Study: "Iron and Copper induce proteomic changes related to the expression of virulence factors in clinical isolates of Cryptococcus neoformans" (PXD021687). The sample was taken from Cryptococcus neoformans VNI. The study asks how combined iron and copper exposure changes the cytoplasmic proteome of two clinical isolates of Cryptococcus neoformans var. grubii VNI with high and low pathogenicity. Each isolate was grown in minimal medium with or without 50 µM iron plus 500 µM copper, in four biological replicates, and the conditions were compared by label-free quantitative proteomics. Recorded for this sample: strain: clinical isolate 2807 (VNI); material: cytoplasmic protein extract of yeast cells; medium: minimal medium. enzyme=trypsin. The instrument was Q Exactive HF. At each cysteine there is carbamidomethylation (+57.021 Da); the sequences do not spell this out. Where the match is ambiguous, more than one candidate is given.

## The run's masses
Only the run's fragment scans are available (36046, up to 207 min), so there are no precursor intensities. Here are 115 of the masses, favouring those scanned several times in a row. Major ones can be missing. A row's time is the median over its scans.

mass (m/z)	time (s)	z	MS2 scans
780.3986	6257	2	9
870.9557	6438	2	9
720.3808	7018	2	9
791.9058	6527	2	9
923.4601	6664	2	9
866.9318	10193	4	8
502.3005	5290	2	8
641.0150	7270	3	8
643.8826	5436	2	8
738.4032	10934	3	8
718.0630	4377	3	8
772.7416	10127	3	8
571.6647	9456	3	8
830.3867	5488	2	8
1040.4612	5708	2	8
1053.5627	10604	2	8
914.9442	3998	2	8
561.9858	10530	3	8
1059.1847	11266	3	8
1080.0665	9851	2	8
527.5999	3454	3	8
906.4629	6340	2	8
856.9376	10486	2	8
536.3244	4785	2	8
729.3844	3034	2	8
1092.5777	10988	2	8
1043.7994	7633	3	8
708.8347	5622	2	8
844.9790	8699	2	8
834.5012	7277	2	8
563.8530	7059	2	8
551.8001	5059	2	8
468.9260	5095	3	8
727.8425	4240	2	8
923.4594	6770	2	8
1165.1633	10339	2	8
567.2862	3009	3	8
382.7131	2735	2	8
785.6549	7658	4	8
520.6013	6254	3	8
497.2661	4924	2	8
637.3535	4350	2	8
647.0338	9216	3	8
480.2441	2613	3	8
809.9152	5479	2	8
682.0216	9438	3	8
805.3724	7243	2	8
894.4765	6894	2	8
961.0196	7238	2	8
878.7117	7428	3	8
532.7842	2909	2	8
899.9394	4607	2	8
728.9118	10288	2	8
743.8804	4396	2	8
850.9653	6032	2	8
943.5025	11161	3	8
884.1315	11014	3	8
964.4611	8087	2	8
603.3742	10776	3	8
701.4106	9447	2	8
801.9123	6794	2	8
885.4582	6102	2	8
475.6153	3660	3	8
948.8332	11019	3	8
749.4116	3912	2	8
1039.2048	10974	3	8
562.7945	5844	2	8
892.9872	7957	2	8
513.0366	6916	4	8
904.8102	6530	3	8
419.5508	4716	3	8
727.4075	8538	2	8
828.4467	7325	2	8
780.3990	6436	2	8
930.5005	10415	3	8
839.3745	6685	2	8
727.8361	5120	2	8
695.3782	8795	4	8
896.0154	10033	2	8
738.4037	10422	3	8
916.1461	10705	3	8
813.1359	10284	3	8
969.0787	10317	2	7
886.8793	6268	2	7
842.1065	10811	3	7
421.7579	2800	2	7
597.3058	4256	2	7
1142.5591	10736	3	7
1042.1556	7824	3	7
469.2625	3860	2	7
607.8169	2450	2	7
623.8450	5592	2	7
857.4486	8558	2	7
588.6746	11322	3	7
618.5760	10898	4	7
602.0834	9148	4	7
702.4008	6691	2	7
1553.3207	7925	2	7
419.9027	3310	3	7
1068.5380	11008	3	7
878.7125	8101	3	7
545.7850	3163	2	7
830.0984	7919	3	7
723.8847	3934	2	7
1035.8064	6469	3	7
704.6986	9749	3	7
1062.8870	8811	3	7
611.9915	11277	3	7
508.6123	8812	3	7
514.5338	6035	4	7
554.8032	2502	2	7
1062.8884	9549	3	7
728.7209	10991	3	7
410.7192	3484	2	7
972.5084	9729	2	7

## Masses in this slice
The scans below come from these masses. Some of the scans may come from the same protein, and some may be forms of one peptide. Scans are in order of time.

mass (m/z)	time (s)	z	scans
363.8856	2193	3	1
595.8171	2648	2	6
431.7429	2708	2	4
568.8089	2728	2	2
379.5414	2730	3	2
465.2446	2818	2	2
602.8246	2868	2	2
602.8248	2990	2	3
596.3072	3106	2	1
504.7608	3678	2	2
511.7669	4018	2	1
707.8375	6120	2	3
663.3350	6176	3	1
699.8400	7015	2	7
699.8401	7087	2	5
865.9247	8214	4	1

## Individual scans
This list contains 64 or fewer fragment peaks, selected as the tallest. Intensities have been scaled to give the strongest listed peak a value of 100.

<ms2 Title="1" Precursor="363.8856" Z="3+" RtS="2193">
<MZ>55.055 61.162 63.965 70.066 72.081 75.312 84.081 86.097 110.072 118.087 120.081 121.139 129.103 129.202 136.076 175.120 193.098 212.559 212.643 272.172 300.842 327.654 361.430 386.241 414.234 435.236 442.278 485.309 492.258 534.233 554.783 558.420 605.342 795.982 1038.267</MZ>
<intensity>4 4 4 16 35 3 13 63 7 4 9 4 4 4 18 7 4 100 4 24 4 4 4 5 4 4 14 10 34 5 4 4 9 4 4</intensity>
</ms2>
Likeliest peptide: VKSAVLGYPR
How sure: very high, 99%
What each peak is: imm(P) = 70.066; imm(V) = 72.081; imm(K-NH3) = 84.081; imm(L/I) = 86.097; imm(Y) = 136.076; y_1 = 175.120; y_2 = 272.172; b_4 = 386.241; y_3 = 435.236; b_5 = 485.309; y_4 = 492.258; y_5 = 605.342

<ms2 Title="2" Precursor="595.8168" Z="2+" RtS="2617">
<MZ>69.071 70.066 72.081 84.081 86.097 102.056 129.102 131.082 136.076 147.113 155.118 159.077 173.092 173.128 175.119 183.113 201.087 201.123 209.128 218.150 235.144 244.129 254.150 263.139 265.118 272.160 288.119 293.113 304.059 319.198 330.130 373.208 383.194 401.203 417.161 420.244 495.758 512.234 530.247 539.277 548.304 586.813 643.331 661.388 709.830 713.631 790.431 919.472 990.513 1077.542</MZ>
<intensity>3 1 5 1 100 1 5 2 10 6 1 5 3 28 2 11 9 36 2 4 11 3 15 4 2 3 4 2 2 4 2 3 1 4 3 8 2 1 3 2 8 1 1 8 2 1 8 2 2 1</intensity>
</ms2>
Likeliest peptide: ISAEELQTTAK
How sure: very high, 99%
What each peak is: imm(K-NH3) = 84.081; imm(L/I) = 86.097; imm(E) = 102.056; y_1-H2O = 129.102; int SA-CO = 131.082; y_1 = 147.113; int SA = 159.077; int TA = 173.092; a_2 = 173.128; b_2-H2O = 183.113; int AE = 201.087; b_2 = 201.123; y_2 = 218.150; b_3-H2O = 254.150; b_3 = 272.160; int SAE = 288.119; y_3 = 319.198; int AEE = 330.130; a_4 = 373.208; b_4-H2O = 383.194; b_4 = 401.203; int SAEE = 417.161; y_4 = 420.244; y_9++ = 495.758; b_5-H2O = 512.234; b_5 = 530.247; y_10++ = 539.277; y_5 = 548.304; precursor-H2O++ = 586.813; b_6 = 643.331; y_6 = 661.388; y_7 = 790.431; y_8 = 919.472; y_9 = 990.513; y_10 = 1077.542

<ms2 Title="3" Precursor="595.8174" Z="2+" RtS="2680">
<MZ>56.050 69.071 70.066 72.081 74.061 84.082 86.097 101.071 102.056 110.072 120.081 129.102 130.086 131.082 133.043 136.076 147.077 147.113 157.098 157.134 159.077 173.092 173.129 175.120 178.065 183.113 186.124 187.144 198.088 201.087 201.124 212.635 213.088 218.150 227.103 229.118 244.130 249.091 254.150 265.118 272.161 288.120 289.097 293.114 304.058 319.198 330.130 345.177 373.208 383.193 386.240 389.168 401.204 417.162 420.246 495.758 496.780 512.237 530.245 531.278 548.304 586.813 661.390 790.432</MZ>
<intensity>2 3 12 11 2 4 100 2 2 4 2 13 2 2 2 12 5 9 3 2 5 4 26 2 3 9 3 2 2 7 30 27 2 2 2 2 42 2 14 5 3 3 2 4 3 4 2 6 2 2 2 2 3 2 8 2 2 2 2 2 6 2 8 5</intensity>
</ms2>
The same precursor as scan 2. The peaks in common include scan 2's y_1, y_2, y_3, y_4, y_5, y_6, y_7 and y_9++.
Likeliest peptide: ISAEELQTTAK
How sure: very high, 99%
What each peak is: imm(T) = 74.061; imm(K-NH3) = 84.082; imm(L/I) = 86.097; imm(Q) = 101.071; imm(E) = 102.056; y_1-H2O = 129.102; y_1-NH3 = 130.086; int SA-CO = 131.082; y_1 = 147.113; int SA = 159.077; int TA = 173.092; a_2 = 173.129; b_2-H2O = 183.113; int AE = 201.087; b_2 = 201.124; y_2 = 218.150; b_3-H2O = 254.150; b_3 = 272.161; int SAE = 288.120; y_3 = 319.198; int AEE = 330.130; a_4 = 373.208; b_4-H2O = 383.193; b_4 = 401.204; int SAEE = 417.162; y_4 = 420.246; y_9++ = 495.758; b_5-H2O = 512.237; b_5 = 530.245; y_5-NH3 = 531.278; y_5 = 548.304; precursor-H2O++ = 586.813; y_6 = 661.390; y_7 = 790.432

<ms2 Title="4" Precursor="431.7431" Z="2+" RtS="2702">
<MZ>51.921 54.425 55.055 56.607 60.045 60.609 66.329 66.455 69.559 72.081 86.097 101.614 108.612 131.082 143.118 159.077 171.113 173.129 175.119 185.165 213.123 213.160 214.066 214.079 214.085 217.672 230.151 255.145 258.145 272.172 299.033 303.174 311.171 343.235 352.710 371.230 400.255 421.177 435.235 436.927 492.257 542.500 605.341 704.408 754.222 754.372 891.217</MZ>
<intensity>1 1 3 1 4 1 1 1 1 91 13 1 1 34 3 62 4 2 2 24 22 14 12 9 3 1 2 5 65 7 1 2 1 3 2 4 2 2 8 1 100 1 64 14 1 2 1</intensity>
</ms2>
Against scan 1, this peptide measures about 227.16 Da lighter. Recurring here: scan 1's y_1, y_2, y_3, y_4 and y_5. Moved by the same mass: that scan's b_4 to 159.077 (b_2 here), b_5 to 258.145 (b_3 here).
Likeliest peptide: SAVLGYPR
How sure: very high, 99%
What each peak is: a_1 = 60.045; imm(V) = 72.081; imm(L/I) = 86.097; a_2 = 131.082; int AV-CO = 143.118; b_2 = 159.077; int AV = 171.113; y_1 = 175.119; int VL-CO = 185.165; int VL = 213.160; a_3 = 230.151; y_2-NH3 = 255.145; b_3 = 258.145; y_2 = 272.172; y_5++ = 303.174; a_4 = 343.235; y_6++ = 352.710; b_4 = 371.230; y_3 = 435.235; y_4 = 492.257; y_5 = 605.341; y_6 = 704.408

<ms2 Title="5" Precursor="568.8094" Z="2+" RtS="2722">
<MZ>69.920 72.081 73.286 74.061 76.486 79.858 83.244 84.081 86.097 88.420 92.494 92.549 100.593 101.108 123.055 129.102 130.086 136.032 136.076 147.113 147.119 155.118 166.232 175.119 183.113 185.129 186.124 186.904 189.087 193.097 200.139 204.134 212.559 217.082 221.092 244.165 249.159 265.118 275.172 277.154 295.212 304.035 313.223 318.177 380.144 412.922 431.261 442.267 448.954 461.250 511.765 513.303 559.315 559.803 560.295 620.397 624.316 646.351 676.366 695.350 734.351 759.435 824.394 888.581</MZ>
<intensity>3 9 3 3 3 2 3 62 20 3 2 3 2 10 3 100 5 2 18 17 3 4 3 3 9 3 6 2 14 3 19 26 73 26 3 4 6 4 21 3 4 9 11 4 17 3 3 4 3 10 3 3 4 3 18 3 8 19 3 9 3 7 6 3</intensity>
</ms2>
Likeliest peptide: KAIEAYWAGK
How sure: very high, 99%
What each peak is: imm(K-NH3) = 84.081; imm(L/I) = 86.097; a_1 = 101.108; y_1-H2O = 129.102; y_1-NH3 = 130.086; imm(Y) = 136.076; y_1 = 147.113; b_2-NH3 = 183.113; y_2-H2O = 186.124; b_2 = 200.139; y_2 = 204.134; y_3 = 275.172; b_3-H2O = 295.212; b_3 = 313.223; b_4 = 442.267; y_4 = 461.250; b_5 = 513.303; precursor-H2O++ = 559.803; precursor-NH3++ = 560.295; y_5 = 624.316; b_6 = 676.366; y_6 = 695.350; y_7 = 824.394
Apparently also in the isolation window: SEYLSQINGK (2+), giving b_2 = 217.082; y_3 = 318.177; b_3 = 380.144; y_4 = 431.261; y_6 = 646.351; y_7 = 759.435

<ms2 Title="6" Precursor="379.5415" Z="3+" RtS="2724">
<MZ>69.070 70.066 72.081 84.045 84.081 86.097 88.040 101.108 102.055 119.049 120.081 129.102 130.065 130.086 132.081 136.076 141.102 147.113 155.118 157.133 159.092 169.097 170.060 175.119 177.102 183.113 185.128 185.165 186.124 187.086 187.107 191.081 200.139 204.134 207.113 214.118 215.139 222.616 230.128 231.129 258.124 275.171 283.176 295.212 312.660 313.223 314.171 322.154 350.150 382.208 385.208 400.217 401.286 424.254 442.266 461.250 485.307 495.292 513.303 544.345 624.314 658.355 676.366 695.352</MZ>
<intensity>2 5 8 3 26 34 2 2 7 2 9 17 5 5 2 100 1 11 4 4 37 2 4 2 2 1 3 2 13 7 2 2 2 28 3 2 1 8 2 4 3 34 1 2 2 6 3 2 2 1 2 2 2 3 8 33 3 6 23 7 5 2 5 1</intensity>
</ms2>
The same neutral mass as scan 5, at another charge and at about the same time. Shared peaks include scan 5's b_5, b_6, y_1, y_2, y_3, y_4, y_5 and y_6.
Likeliest peptide: KAIEAYWAGK
How sure: very high, 99%
What each peak is: imm(E-H2O) = 84.045; imm(K-NH3) = 84.081; imm(L/I) = 86.097; a_1 = 101.108; imm(E) = 102.055; y_1-H2O = 129.102; y_1-NH3 = 130.086; imm(Y) = 136.076; y_1 = 147.113; int AI-CO = 157.133; imm(W) = 159.092; b_2-NH3 = 183.113; int AI = 185.128; y_2-H2O = 186.124; y_2-NH3 = 187.107; b_2 = 200.139; y_2 = 204.134; y_4-NH3++ = 222.616; int WA-CO = 230.128; y_4++ = 231.129; int WA = 258.124; y_3 = 275.171; b_3-H2O = 295.212; y_5++ = 312.660; b_3 = 313.223; int AIE = 314.171; int YW-CO = 322.154; int YW = 350.150; int AIEA = 385.208; b_4-H2O = 424.254; b_4 = 442.266; y_4 = 461.250; a_5 = 485.307; b_5-H2O = 495.292; b_5 = 513.303; y_5 = 624.314; b_6-H2O = 658.355; b_6 = 676.366; y_6 = 695.352

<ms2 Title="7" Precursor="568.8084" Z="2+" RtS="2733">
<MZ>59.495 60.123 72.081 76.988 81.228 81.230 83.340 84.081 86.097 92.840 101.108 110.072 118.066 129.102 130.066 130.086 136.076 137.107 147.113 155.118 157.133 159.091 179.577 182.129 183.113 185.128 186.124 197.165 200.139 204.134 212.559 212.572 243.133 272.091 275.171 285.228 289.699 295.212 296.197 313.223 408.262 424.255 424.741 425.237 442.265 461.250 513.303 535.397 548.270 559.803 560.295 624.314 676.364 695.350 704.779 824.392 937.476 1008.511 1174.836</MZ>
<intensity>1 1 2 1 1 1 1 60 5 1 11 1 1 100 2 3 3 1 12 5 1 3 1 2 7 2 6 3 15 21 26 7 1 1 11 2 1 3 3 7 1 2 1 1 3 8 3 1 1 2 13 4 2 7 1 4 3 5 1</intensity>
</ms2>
The same neutral mass as scan 6, at another charge and at about the same time. Shared peaks include that scan's b_5, b_6, y_1, y_2, y_3, y_4, y_5 and y_6.
Likeliest peptide: KAIEAYWAGK
How sure: very high, 99%
What each peak is: imm(K-NH3) = 84.081; imm(L/I) = 86.097; a_1 = 101.108; y_1-H2O = 129.102; y_1-NH3 = 130.086; imm(Y) = 136.076; y_1 = 147.113; int AI-CO = 157.133; imm(W) = 159.091; b_2-H2O = 182.129; b_2-NH3 = 183.113; int AI = 185.128; y_2-H2O = 186.124; b_2 = 200.139; y_2 = 204.134; int IE = 243.133; y_3 = 275.171; a_3 = 285.228; b_3-H2O = 295.212; b_3-NH3 = 296.197; b_3 = 313.223; b_4-H2O = 424.255; b_4-NH3 = 425.237; b_4 = 442.265; y_4 = 461.250; b_5 = 513.303; precursor-H2O++ = 559.803; precursor-NH3++ = 560.295; y_5 = 624.314; b_6 = 676.364; y_6 = 695.350; y_7 = 824.392; y_8 = 937.476; y_9 = 1008.511

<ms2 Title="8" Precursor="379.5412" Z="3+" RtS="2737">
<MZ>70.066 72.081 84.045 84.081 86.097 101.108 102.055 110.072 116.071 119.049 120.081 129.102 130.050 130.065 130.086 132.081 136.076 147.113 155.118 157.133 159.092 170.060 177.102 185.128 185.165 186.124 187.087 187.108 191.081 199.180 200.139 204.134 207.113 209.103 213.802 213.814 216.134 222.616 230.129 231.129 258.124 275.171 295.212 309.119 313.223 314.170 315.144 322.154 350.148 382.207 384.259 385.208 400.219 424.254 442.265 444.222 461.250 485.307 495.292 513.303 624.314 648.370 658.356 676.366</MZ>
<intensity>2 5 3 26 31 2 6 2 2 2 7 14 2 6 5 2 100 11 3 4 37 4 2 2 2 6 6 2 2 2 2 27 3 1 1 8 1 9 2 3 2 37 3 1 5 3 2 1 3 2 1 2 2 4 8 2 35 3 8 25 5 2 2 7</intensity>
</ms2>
The same neutral mass as scan 7, in a different charge state and at about the same time. Shared peaks include scan 7's b_4, b_5, b_6, y_1, y_2, y_3, y_4 and y_5.
Likeliest peptide: KAIEAYWAGK
How sure: very high, 99%
What each peak is: imm(E-H2O) = 84.045; imm(K-NH3) = 84.081; imm(L/I) = 86.097; a_1 = 101.108; imm(E) = 102.055; y_1-H2O = 129.102; y_1-NH3 = 130.086; imm(Y) = 136.076; y_1 = 147.113; int AI-CO = 157.133; imm(W) = 159.092; int AI = 185.128; y_2-H2O = 186.124; y_2-NH3 = 187.108; b_2 = 200.139; y_2 = 204.134; y_4-NH3++ = 222.616; int WA-CO = 230.129; y_4++ = 231.129; int WA = 258.124; y_3 = 275.171; b_3-H2O = 295.212; b_3 = 313.223; int AIE = 314.170; int WAG = 315.144; int YW-CO = 322.154; int YW = 350.148; int AIEA = 385.208; b_4-H2O = 424.254; b_4 = 442.265; y_4-NH3 = 444.222; y_4 = 461.250; a_5 = 485.307; b_5-H2O = 495.292; b_5 = 513.303; y_5 = 624.314; a_6 = 648.370; b_6-H2O = 658.356; b_6 = 676.366

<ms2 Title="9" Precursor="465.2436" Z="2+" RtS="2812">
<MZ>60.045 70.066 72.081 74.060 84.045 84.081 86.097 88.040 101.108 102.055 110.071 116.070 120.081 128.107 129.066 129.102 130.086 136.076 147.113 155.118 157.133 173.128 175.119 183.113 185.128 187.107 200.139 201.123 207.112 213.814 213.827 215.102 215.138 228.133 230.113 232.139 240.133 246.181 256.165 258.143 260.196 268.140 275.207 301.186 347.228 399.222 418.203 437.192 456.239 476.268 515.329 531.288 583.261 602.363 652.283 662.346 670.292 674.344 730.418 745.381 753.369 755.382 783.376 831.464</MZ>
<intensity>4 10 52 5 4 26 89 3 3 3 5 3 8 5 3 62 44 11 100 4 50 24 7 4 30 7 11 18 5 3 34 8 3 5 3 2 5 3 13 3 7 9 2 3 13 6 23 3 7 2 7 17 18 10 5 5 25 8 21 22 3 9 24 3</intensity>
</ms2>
Likeliest peptide: (pyro)-QRWESIK
How sure: very high, 99%
What each peak is: imm(S) = 60.045; a_1 = 84.045; imm(K-NH3) = 84.081; imm(L/I) = 86.097; imm(K) = 101.108; imm(E) = 102.055; y_1-H2O = 129.102; y_1-NH3 = 130.086; y_1 = 147.113; y_2 = 260.196; b_2 = 268.140; y_3 = 347.228; b_3-NH3 = 437.192; precursor-H2O++ = 456.239; y_4 = 476.268; b_4 = 583.261; b_5-H2O = 652.283; y_5 = 662.346; b_5 = 670.292; a_6 = 755.382; b_6 = 783.376

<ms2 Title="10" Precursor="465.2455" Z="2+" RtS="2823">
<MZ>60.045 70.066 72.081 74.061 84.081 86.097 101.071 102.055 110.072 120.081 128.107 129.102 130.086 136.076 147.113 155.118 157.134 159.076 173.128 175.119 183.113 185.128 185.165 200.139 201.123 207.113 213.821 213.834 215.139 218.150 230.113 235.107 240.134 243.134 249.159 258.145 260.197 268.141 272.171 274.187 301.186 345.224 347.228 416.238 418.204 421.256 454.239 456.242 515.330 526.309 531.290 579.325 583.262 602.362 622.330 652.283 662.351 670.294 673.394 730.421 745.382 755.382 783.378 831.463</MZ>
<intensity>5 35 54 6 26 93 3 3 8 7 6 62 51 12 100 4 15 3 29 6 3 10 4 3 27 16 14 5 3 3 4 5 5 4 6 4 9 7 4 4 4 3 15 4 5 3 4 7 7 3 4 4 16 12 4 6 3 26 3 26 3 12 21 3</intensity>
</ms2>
Same precursor as scan 9 and at about the same time. The peaks in common include scan 9's b_2, b_4, b_5, b_6, y_1, y_2, y_3 and y_5.
Likeliest peptide: (pyro)-QRWESIK
How sure: high, 95%
What each peak is: imm(S) = 60.045; imm(K-NH3) = 84.081; imm(L/I) = 86.097; imm(Q) = 101.071; imm(E) = 102.055; y_1-H2O = 129.102; y_1-NH3 = 130.086; y_1 = 147.113; int SI-CO = 173.128; int SI-H2O = 183.113; int SI = 201.123; y_2 = 260.197; b_2 = 268.141; y_3 = 347.228; precursor-H2O++ = 456.242; b_4 = 583.262; b_5-H2O = 652.283; y_5 = 662.351; b_5 = 670.294; a_6 = 755.382; b_6 = 783.378

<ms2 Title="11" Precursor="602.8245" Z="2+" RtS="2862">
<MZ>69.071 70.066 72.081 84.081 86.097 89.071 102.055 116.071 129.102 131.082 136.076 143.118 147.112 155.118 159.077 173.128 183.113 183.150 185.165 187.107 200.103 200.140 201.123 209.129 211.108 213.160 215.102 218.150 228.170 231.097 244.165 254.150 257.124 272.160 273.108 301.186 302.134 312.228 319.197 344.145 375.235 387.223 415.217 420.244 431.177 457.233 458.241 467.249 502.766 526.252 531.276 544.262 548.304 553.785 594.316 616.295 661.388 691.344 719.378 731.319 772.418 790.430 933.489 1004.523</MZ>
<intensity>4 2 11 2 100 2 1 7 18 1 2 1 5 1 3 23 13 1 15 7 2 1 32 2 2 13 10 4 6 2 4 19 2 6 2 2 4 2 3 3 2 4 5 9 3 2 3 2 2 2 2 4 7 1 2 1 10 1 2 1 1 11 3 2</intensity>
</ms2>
Against scan 3, this peptide measures about 14.01 Da heavier. The peaks in common include that scan's b_3, y_1, y_2, y_3, y_4, y_5, y_6 and y_7. Shifted by that mass, divided by the ion's charge: that scan's b_4 to 415.217, b_5 to 544.262, y_9++ to 502.766.
Likeliest peptide: ISAE(me)ELQTTAK
How sure: high, 90%
What each peak is: imm(K-NH3) = 84.081; imm(L/I) = 86.097; imm(E) = 102.055; y_1-H2O = 129.102; int SA-CO = 131.082; y_1 = 147.112; int SA = 159.077; a_2 = 173.128; b_2-H2O = 183.113; int AE(me)-CO = 187.107; y_2-H2O = 200.140; b_2 = 201.123; int AE(me) = 215.102; y_2 = 218.150; a_3 = 244.165; b_3-H2O = 254.150; b_3 = 272.160; int E(me)E = 273.108; y_3-H2O = 301.186; int SAE(me) = 302.134; y_3 = 319.197; int AE(me)E = 344.145; a_4 = 387.223; b_4 = 415.217; y_4 = 420.244; int SAE(me)E = 431.177; y_8-H2O++ = 458.241; y_8++ = 467.249; y_9++ = 502.766; b_5-H2O = 526.252; y_5-NH3 = 531.276; b_5 = 544.262; y_5 = 548.304; precursor-NH3++ = 594.316; y_6 = 661.388; y_7-H2O = 772.418; y_7 = 790.430; y_8 = 933.489; y_9 = 1004.523

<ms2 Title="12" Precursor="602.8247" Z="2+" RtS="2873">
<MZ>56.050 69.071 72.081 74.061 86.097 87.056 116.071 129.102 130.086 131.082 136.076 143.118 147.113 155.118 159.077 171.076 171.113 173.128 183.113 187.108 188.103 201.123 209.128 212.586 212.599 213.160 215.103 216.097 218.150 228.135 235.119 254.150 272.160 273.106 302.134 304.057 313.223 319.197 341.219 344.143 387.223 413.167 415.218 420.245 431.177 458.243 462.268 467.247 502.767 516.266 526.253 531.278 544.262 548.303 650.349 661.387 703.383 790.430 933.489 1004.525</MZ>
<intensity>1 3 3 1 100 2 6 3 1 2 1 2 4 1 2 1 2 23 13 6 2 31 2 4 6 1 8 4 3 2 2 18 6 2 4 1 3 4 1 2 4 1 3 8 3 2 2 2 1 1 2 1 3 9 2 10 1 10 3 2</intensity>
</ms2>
Same precursor as scan 11 and at about the same time. The peaks in common include scan 11's y_4, y_5, y_6, y_7, y_8, y_8++, y_9 and y_9++.
Likeliest peptide: ISAE(me)ELQTTAK
How sure: high, 90%
What each peak is: imm(T) = 74.061; imm(L/I) = 86.097; y_1-H2O = 129.102; y_1-NH3 = 130.086; int SA-CO = 131.082; y_1 = 147.113; int SA = 159.077; a_2 = 173.128; b_2-H2O = 183.113; int AE(me)-CO = 187.108; b_2 = 201.123; int AE(me) = 215.103; y_2 = 218.150; b_3-H2O = 254.150; b_3 = 272.160; int E(me)E = 273.106; int SAE(me) = 302.134; y_3 = 319.197; int AE(me)E = 344.143; a_4 = 387.223; b_4 = 415.218; y_4 = 420.245; int SAE(me)E = 431.177; y_8-H2O++ = 458.243; y_8++ = 467.247; y_9++ = 502.767; a_5 = 516.266; b_5-H2O = 526.253; y_5-NH3 = 531.278; b_5 = 544.262; y_5 = 548.303; y_6 = 661.387; y_7 = 790.430; y_8 = 933.489; y_9 = 1004.525

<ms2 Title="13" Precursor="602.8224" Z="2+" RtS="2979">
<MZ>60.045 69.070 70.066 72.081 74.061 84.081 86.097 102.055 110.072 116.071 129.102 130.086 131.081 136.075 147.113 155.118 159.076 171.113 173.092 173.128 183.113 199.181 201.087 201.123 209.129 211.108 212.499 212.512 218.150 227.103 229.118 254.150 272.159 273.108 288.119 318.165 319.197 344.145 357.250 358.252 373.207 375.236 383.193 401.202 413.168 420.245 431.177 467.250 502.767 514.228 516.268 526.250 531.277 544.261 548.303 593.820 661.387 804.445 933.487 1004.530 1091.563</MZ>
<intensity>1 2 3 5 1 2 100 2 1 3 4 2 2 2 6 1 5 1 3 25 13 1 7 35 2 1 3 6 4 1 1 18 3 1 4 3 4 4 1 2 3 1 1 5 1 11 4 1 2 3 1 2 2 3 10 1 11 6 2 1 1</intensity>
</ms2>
The same precursor as scan 11, but 2 min later. A modification may sit on another residue here, which would move the fragments between the two sites. The peaks in common include that scan's y_3, y_4, y_5, y_6, y_8, y_8++, y_9 and y_9++.
Likeliest peptide: ISAEE(me)LQTTAK
How sure: high, 90%
What each peak is: imm(S) = 60.045; imm(T) = 74.061; imm(K-NH3) = 84.081; imm(L/I) = 86.097; imm(E) = 102.055; y_1-H2O = 129.102; y_1-NH3 = 130.086; int SA-CO = 131.081; y_1 = 147.113; int SA = 159.076; int TA = 173.092; a_2 = 173.128; b_2-H2O = 183.113; int AE = 201.087; b_2 = 201.123; y_2 = 218.150; b_3-H2O = 254.150; b_3 = 272.159; int EE(me) = 273.108; int SAE = 288.119; y_3 = 319.197; int AEE(me) = 344.145; a_4 = 373.207; b_4-H2O = 383.193; b_4 = 401.202; y_4 = 420.245; int SAEE(me) = 431.177; y_8++ = 467.250; y_9++ = 502.767; a_5 = 516.268; b_5-H2O = 526.250; y_5-NH3 = 531.277; b_5 = 544.261; y_5 = 548.303; precursor-H2O++ = 593.820; y_6 = 661.387; y_7 = 804.445; y_8 = 933.487; y_9 = 1004.530; y_10 = 1091.563

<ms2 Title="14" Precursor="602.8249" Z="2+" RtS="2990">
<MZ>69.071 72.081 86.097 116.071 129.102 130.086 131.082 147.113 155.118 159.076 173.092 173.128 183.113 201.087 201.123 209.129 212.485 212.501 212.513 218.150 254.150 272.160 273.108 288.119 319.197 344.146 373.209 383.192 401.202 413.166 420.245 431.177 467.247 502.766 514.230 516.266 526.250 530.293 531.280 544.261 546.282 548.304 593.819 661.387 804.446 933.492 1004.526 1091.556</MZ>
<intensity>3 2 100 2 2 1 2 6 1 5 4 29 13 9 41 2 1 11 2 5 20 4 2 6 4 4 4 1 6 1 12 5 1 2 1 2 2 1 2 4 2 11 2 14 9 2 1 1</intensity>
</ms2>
Same precursor as scan 12, but 2 min later. A modification may sit on another residue here, which would move the fragments between the two sites. Recurring here: scan 12's y_3, y_4, y_5, y_6, y_8, y_8++, y_9 and y_9++.
Likeliest peptide: ISAEE(me)LQTTAK
How sure: high, 90%
What each peak is: imm(L/I) = 86.097; y_1-H2O = 129.102; y_1-NH3 = 130.086; int SA-CO = 131.082; y_1 = 147.113; int SA = 159.076; int TA = 173.092; a_2 = 173.128; b_2-H2O = 183.113; int AE = 201.087; b_2 = 201.123; y_2 = 218.150; b_3-H2O = 254.150; b_3 = 272.160; int EE(me) = 273.108; int SAE = 288.119; y_3 = 319.197; int AEE(me) = 344.146; a_4 = 373.209; b_4-H2O = 383.192; b_4 = 401.202; y_4 = 420.245; int SAEE(me) = 431.177; y_8++ = 467.247; y_9++ = 502.766; a_5 = 516.266; b_5-H2O = 526.250; y_5-H2O = 530.293; y_5-NH3 = 531.280; b_5 = 544.261; y_10++ = 546.282; y_5 = 548.304; precursor-H2O++ = 593.819; y_6 = 661.387; y_7 = 804.446; y_8 = 933.492; y_9 = 1004.526; y_10 = 1091.556

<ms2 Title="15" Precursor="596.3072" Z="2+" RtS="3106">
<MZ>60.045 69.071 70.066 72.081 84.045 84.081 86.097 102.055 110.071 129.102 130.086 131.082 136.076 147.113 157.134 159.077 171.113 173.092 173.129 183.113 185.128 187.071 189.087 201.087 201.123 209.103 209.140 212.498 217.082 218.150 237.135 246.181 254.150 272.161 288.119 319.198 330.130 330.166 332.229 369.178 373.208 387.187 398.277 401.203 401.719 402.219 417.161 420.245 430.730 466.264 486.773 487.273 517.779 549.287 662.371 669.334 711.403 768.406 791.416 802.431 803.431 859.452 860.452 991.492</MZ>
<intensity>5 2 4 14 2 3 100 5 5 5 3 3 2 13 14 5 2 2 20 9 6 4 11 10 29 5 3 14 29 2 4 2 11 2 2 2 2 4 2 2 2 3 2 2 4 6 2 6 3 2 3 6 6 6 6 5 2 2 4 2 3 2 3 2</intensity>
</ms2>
Compared with scan 3, the neutral mass is about 0.98 Da heavier. The peaks in common include scan 3's b_2, b_3, b_4, y_1, y_2, y_3 and y_4. Moved by the same mass: scan 3's y_5 to 549.287, y_6 to 662.371, y_7 to 791.416.
Likeliest peptide: ISAEELQ(deam)TTAK
How sure: very high, 99%
What each peak is: imm(S) = 60.045; imm(E-H2O) = 84.045; imm(K-NH3) = 84.081; imm(L/I) = 86.097; imm(E) = 102.055; y_1-H2O = 129.102; y_1-NH3 = 130.086; int SA-CO = 131.082; y_1 = 147.113; int SA = 159.077; int TA = 173.092; a_2 = 173.129; b_2-H2O = 183.113; int AE = 201.087; b_2 = 201.123; y_2 = 218.150; b_3-H2O = 254.150; b_3 = 272.161; int SAE = 288.119; y_3 = 319.198; int AEE = 330.130; a_4 = 373.208; b_4 = 401.203; int SAEE = 417.161; y_4 = 420.245; y_5 = 549.287; y_6 = 662.371; y_7 = 791.416; y_9 = 991.492

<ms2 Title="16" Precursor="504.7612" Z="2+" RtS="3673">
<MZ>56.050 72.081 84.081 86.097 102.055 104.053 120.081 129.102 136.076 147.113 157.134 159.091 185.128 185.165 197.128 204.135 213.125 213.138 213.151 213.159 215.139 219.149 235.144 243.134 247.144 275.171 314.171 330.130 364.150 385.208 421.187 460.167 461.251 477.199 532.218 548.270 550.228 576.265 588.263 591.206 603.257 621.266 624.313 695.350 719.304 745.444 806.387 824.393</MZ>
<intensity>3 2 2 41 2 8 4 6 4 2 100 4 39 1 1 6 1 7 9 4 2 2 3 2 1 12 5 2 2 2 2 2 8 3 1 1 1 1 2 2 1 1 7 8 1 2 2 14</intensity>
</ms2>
Relative to scan 8, this peptide measures about 128.09 Da lighter. Recurring here: that scan's y_1, y_2, y_3, y_4 and y_5. Shifted by that mass: scan 8's b_3 to 185.128 (b_2 here), b_4 to 314.171 (b_3 here), b_5 to 385.208 (b_4 here), b_6 to 548.270 (b_5 here).
Likeliest peptide: AIEAYWAGK
How sure: very high, 99%
What each peak is: imm(K-NH3) = 84.081; imm(L/I) = 86.097; imm(E) = 102.055; y_1-H2O = 129.102; imm(Y) = 136.076; y_1 = 147.113; a_2 = 157.134; imm(W) = 159.091; b_2 = 185.128; y_2 = 204.135; int IE-CO = 215.139; int IE = 243.134; y_3 = 275.171; b_3 = 314.171; int EAY = 364.150; b_4 = 385.208; int AYW = 421.187; y_4 = 461.251; b_5 = 548.270; int EAYW = 550.228; y_5 = 624.313; y_6 = 695.350; y_7-H2O = 806.387; y_7 = 824.393

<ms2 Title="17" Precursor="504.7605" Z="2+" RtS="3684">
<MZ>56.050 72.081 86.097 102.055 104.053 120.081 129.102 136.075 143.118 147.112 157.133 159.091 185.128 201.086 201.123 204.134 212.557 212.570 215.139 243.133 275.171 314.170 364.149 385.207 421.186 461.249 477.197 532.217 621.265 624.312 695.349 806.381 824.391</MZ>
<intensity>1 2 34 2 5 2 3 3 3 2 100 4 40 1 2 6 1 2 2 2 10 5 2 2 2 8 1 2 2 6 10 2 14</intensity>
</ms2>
The same precursor as scan 16 and at about the same time. Shared peaks include scan 16's b_4, y_1, y_2, y_3, y_4, y_5, y_6 and y_7.
Likeliest peptide: AIEAYWAGK
How sure: very high, 99%
What each peak is: imm(L/I) = 86.097; imm(E) = 102.055; y_1-H2O = 129.102; imm(Y) = 136.075; y_1 = 147.112; a_2 = 157.133; imm(W) = 159.091; b_2 = 185.128; int EA = 201.086; y_2 = 204.134; int IE-CO = 215.139; int IE = 243.133; y_3 = 275.171; b_3 = 314.170; int EAY = 364.149; b_4 = 385.207; int AYW = 421.186; y_4 = 461.249; y_5 = 624.312; y_6 = 695.349; y_7-H2O = 806.381; y_7 = 824.391

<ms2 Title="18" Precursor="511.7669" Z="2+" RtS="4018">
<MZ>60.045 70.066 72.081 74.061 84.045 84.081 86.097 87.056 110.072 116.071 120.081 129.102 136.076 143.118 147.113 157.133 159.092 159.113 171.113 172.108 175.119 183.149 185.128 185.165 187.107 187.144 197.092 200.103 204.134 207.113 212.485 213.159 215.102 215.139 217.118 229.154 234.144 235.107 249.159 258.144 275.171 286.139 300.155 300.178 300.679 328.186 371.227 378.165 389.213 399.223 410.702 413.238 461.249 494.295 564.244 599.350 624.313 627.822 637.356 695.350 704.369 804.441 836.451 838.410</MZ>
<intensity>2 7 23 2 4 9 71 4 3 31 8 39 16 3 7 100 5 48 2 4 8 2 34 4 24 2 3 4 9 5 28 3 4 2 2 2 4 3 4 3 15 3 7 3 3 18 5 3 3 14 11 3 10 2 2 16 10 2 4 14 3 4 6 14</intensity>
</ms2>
Relative to scan 16, this peptide measures about 14.01 Da heavier. Recurring here: that scan's b_2, y_1, y_2, y_3, y_4, y_5 and y_6. Shifted by that mass: scan 16's b_3 to 328.186, b_4 to 399.223, y_7 to 838.410.
Likeliest peptide: AIE(me)AYWAGK
How sure: high, 90%
What each peak is: imm(K-NH3) = 84.081; imm(L/I) = 86.097; y_1-H2O = 129.102; imm(Y) = 136.076; y_1 = 147.113; a_2 = 157.133; imm(W) = 159.092; b_2 = 185.128; y_2-NH3 = 187.107; int E(me)A-H2O = 197.092; y_2 = 204.134; int AY-CO = 207.113; int E(me)A = 215.102; int AY = 235.107; y_3-NH3 = 258.144; y_3 = 275.171; b_3 = 328.186; a_4 = 371.227; int E(me)AY = 378.165; b_4 = 399.223; y_7-H2O++ = 410.702; y_4 = 461.249; int E(me)AYW = 564.244; y_5 = 624.313; y_6 = 695.350; y_7 = 838.410

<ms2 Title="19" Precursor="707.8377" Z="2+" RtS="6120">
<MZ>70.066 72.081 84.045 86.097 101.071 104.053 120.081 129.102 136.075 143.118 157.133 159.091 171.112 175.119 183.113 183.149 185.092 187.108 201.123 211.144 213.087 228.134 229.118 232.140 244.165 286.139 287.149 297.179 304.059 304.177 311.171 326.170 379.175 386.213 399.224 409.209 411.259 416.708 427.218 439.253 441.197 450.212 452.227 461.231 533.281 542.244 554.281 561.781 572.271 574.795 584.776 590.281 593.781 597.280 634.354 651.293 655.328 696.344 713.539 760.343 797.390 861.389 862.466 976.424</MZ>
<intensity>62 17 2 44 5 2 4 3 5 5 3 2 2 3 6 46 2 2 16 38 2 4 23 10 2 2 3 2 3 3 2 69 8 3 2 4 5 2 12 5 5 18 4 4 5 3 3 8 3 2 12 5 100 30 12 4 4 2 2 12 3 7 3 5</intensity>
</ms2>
Likeliest peptide: LDPLDTYFAM(ox)GR
How sure: very high, 99%
What each peak is: imm(P) = 70.066; imm(L/I) = 86.097; imm(M) = 104.053; imm(F) = 120.081; imm(Y) = 136.075; y_1 = 175.119; int PL-CO = 183.149; int DP-CO = 185.092; a_2 = 201.123; int PL = 211.144; int DP = 213.087; b_2 = 229.118; y_2 = 232.140; b_3 = 326.170; y_3 = 379.175; y_4-CH4SO = 386.213; a_4 = 411.259; int PLDT = 427.218; b_4 = 439.253; int DPLD = 441.197; y_4 = 450.212; y_5-CH4SO = 533.281; b_5 = 554.281; y_10-CH4SO++ = 561.781; y_10-H2O++ = 584.776; int PLDTY = 590.281; y_10++ = 593.781; y_5 = 597.280; y_11++ = 651.293; b_6 = 655.328; y_6-CH4SO = 696.344; y_6 = 760.343; y_7-CH4SO = 797.390; y_7 = 861.389; y_8 = 976.424

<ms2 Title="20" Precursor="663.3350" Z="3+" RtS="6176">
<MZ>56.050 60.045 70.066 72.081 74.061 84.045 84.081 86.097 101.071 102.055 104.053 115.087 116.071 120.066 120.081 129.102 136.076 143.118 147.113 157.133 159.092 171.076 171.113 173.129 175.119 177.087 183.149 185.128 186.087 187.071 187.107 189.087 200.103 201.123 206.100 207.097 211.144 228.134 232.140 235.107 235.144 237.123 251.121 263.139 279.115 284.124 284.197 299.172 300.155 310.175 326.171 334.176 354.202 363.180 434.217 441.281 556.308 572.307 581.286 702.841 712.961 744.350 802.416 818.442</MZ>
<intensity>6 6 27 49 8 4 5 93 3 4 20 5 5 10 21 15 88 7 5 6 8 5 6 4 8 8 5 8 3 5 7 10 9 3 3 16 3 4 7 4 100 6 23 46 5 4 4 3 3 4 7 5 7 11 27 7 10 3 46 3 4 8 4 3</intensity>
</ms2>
Likeliest peptide: YVAQKLDPLDTYFAMGR
How sure: very high, 99%
What each peak is: imm(P) = 70.066; imm(V) = 72.081; imm(T) = 74.061; imm(Q-NH3) = 84.045; imm(K-NH3) = 84.081; imm(L/I) = 86.097; imm(Q) = 101.071; imm(M) = 104.053; imm(F) = 120.081; imm(Y) = 136.076; int VA-CO = 143.118; int VA = 171.113; y_1 = 175.119; int PL-CO = 183.149; int AQ = 200.103; int PL = 211.144; y_2 = 232.140; a_2 = 235.144; b_2 = 263.139; int VAQ = 299.172; int LDP = 326.171; b_3 = 334.176; y_3 = 363.180; y_4 = 434.217; int AQKL = 441.281; b_10++ = 572.307; y_5 = 581.286; y_6 = 744.350; b_7 = 818.442

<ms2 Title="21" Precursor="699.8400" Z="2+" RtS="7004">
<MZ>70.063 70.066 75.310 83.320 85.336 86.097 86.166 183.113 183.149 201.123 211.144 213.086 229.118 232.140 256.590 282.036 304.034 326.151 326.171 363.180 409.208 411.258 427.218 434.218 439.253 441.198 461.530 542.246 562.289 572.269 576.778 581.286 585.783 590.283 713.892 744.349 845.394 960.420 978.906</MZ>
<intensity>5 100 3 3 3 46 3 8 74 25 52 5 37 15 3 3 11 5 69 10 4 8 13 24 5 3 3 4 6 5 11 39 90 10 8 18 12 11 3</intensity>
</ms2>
Against scan 19, this peptide measures about 16.00 Da lighter. The peaks in common include that scan's b_2, b_3, b_4 and y_2. Shifted by that mass: that scan's y_3 to 363.180, y_4 to 434.218, y_5 to 581.286, y_6 to 744.349, y_7 to 845.394.
Likeliest peptide: LDPLDTYFAMGR
How sure: very high, 99%
What each peak is: imm(P) = 70.066; imm(L/I) = 86.097; int PL-CO = 183.149; a_2 = 201.123; int PL = 211.144; int DP = 213.086; b_2 = 229.118; y_2 = 232.140; b_3 = 326.171; y_3 = 363.180; a_4 = 411.258; int PLDT = 427.218; y_4 = 434.218; b_4 = 439.253; int DPLD = 441.198; y_10-H2O++ = 576.778; y_5 = 581.286; y_10++ = 585.783; int PLDTY = 590.283; y_6 = 744.349; y_7 = 845.394; y_8 = 960.420

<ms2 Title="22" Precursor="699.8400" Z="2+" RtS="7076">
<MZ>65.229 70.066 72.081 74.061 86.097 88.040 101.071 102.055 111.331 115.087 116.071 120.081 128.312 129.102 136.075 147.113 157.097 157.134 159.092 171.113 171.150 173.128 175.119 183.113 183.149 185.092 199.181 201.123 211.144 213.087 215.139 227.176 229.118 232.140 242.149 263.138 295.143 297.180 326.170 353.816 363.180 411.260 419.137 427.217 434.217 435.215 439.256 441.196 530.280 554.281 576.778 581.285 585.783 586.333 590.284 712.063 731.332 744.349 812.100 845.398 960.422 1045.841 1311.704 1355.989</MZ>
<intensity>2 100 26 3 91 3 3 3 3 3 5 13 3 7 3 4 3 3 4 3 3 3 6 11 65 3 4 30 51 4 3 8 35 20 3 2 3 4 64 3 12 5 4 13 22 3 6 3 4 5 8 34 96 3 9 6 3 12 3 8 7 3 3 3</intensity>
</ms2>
Same precursor as scan 21. The peaks in common include that scan's y_2, y_3, y_4, y_5, y_6, y_7, y_8 and y_10++.
Likeliest peptide: LDPLDTYFAMGR
How sure: very high, 99%
What each peak is: imm(P) = 70.066; imm(T) = 74.061; imm(L/I) = 86.097; imm(D) = 88.040; imm(F) = 120.081; imm(Y) = 136.075; y_1 = 175.119; int PL-CO = 183.149; int DP-CO = 185.092; a_2 = 201.123; int PL = 211.144; int DP = 213.087; b_2 = 229.118; y_2 = 232.140; b_3 = 326.170; y_3 = 363.180; a_4 = 411.260; int PLDT = 427.217; y_4 = 434.217; b_4 = 439.256; int DPLD = 441.196; b_5 = 554.281; y_10-H2O++ = 576.778; y_5 = 581.285; y_10++ = 585.783; int PLDTY = 590.284; y_6 = 744.349; y_7 = 845.398; y_8 = 960.422

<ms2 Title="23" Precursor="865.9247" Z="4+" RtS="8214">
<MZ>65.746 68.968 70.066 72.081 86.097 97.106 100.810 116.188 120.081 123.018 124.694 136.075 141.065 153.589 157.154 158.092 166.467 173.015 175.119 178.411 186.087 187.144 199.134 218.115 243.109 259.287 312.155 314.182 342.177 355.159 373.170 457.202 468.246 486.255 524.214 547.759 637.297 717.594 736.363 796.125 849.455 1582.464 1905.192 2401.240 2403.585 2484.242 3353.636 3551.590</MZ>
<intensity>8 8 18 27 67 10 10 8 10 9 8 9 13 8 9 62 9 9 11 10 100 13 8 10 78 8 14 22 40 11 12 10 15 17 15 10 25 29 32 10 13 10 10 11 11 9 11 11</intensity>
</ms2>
Likeliest peptide: NAGVDTIPSGEFTLYDHLLDHSFNFGVIPER
How sure: low, 60%
Other candidates: none of these (low, 40%)
What each peak is: imm(P) = 70.066; imm(V) = 72.081; imm(L/I) = 86.097; imm(F) = 120.081; imm(Y) = 136.075; a_2 = 158.092; y_1 = 175.119; b_2 = 186.087; b_3 = 243.109; a_4 = 314.182; b_4 = 342.177; int GVDT = 373.170; b_5 = 457.202

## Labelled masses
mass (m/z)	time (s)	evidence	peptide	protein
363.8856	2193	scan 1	VKSAVLGYPR	5-methyltetrahydropteroyltriglutamate--homocysteine S-methyltransferase (J9VXF1)
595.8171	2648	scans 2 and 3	ISAEELQTTAK	5-methyltetrahydropteroyltriglutamate--homocysteine S-methyltransferase (J9VXF1)
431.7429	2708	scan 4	SAVLGYPR	5-methyltetrahydropteroyltriglutamate--homocysteine S-methyltransferase (J9VXF1)
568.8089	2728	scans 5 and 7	KAIEAYWAGK	5-methyltetrahydropteroyltriglutamate--homocysteine S-methyltransferase (J9VXF1)
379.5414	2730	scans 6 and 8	KAIEAYWAGK	5-methyltetrahydropteroyltriglutamate--homocysteine S-methyltransferase (J9VXF1)
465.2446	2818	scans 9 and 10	(pyro)-QRWESIK	5-methyltetrahydropteroyltriglutamate--homocysteine S-methyltransferase (J9VXF1)
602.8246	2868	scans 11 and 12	ISAE(me)ELQTTAK	5-methyltetrahydropteroyltriglutamate--homocysteine S-methyltransferase (J9VXF1)
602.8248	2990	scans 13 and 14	ISAEE(me)LQTTAK	5-methyltetrahydropteroyltriglutamate--homocysteine S-methyltransferase (J9VXF1)
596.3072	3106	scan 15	ISAEELQ(deam)TTAK	5-methyltetrahydropteroyltriglutamate--homocysteine S-methyltransferase (J9VXF1)
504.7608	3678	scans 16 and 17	AIEAYWAGK	5-methyltetrahydropteroyltriglutamate--homocysteine S-methyltransferase (J9VXF1)
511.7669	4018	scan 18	AIE(me)AYWAGK	5-methyltetrahydropteroyltriglutamate--homocysteine S-methyltransferase (J9VXF1)
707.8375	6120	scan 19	LDPLDTYFAM(ox)GR	5-methyltetrahydropteroyltriglutamate--homocysteine S-methyltransferase (J9VXF1)
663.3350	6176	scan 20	YVAQKLDPLDTYFAMGR	5-methyltetrahydropteroyltriglutamate--homocysteine S-methyltransferase (J9VXF1)
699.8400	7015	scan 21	LDPLDTYFAMGR	5-methyltetrahydropteroyltriglutamate--homocysteine S-methyltransferase (J9VXF1)
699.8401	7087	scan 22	LDPLDTYFAMGR	5-methyltetrahydropteroyltriglutamate--homocysteine S-methyltransferase (J9VXF1)
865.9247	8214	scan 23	NAGVDTIPSGEFTLYDHLLDHSFNFGVIPER (uncertain)	5-methyltetrahydropteroyltriglutamate--homocysteine S-methyltransferase (J9VXF1), if the peptide is right

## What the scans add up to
- Scans 1, 2, 3, 4, 5, 6, 7, 8, 9, 10, 11, 12, 13, 14, 15, 16, 17, 18, 19, 20, 21 and 22: 8 peptides of 5-methyltetrahydropteroyltriglutamate--homocysteine S-methyltransferase (CNAG_01890, J9VXF1). These scans cover residues 2-11, 20-40, 45-51 and 83-99 of its 763 residues. Scan 23 may belong here too.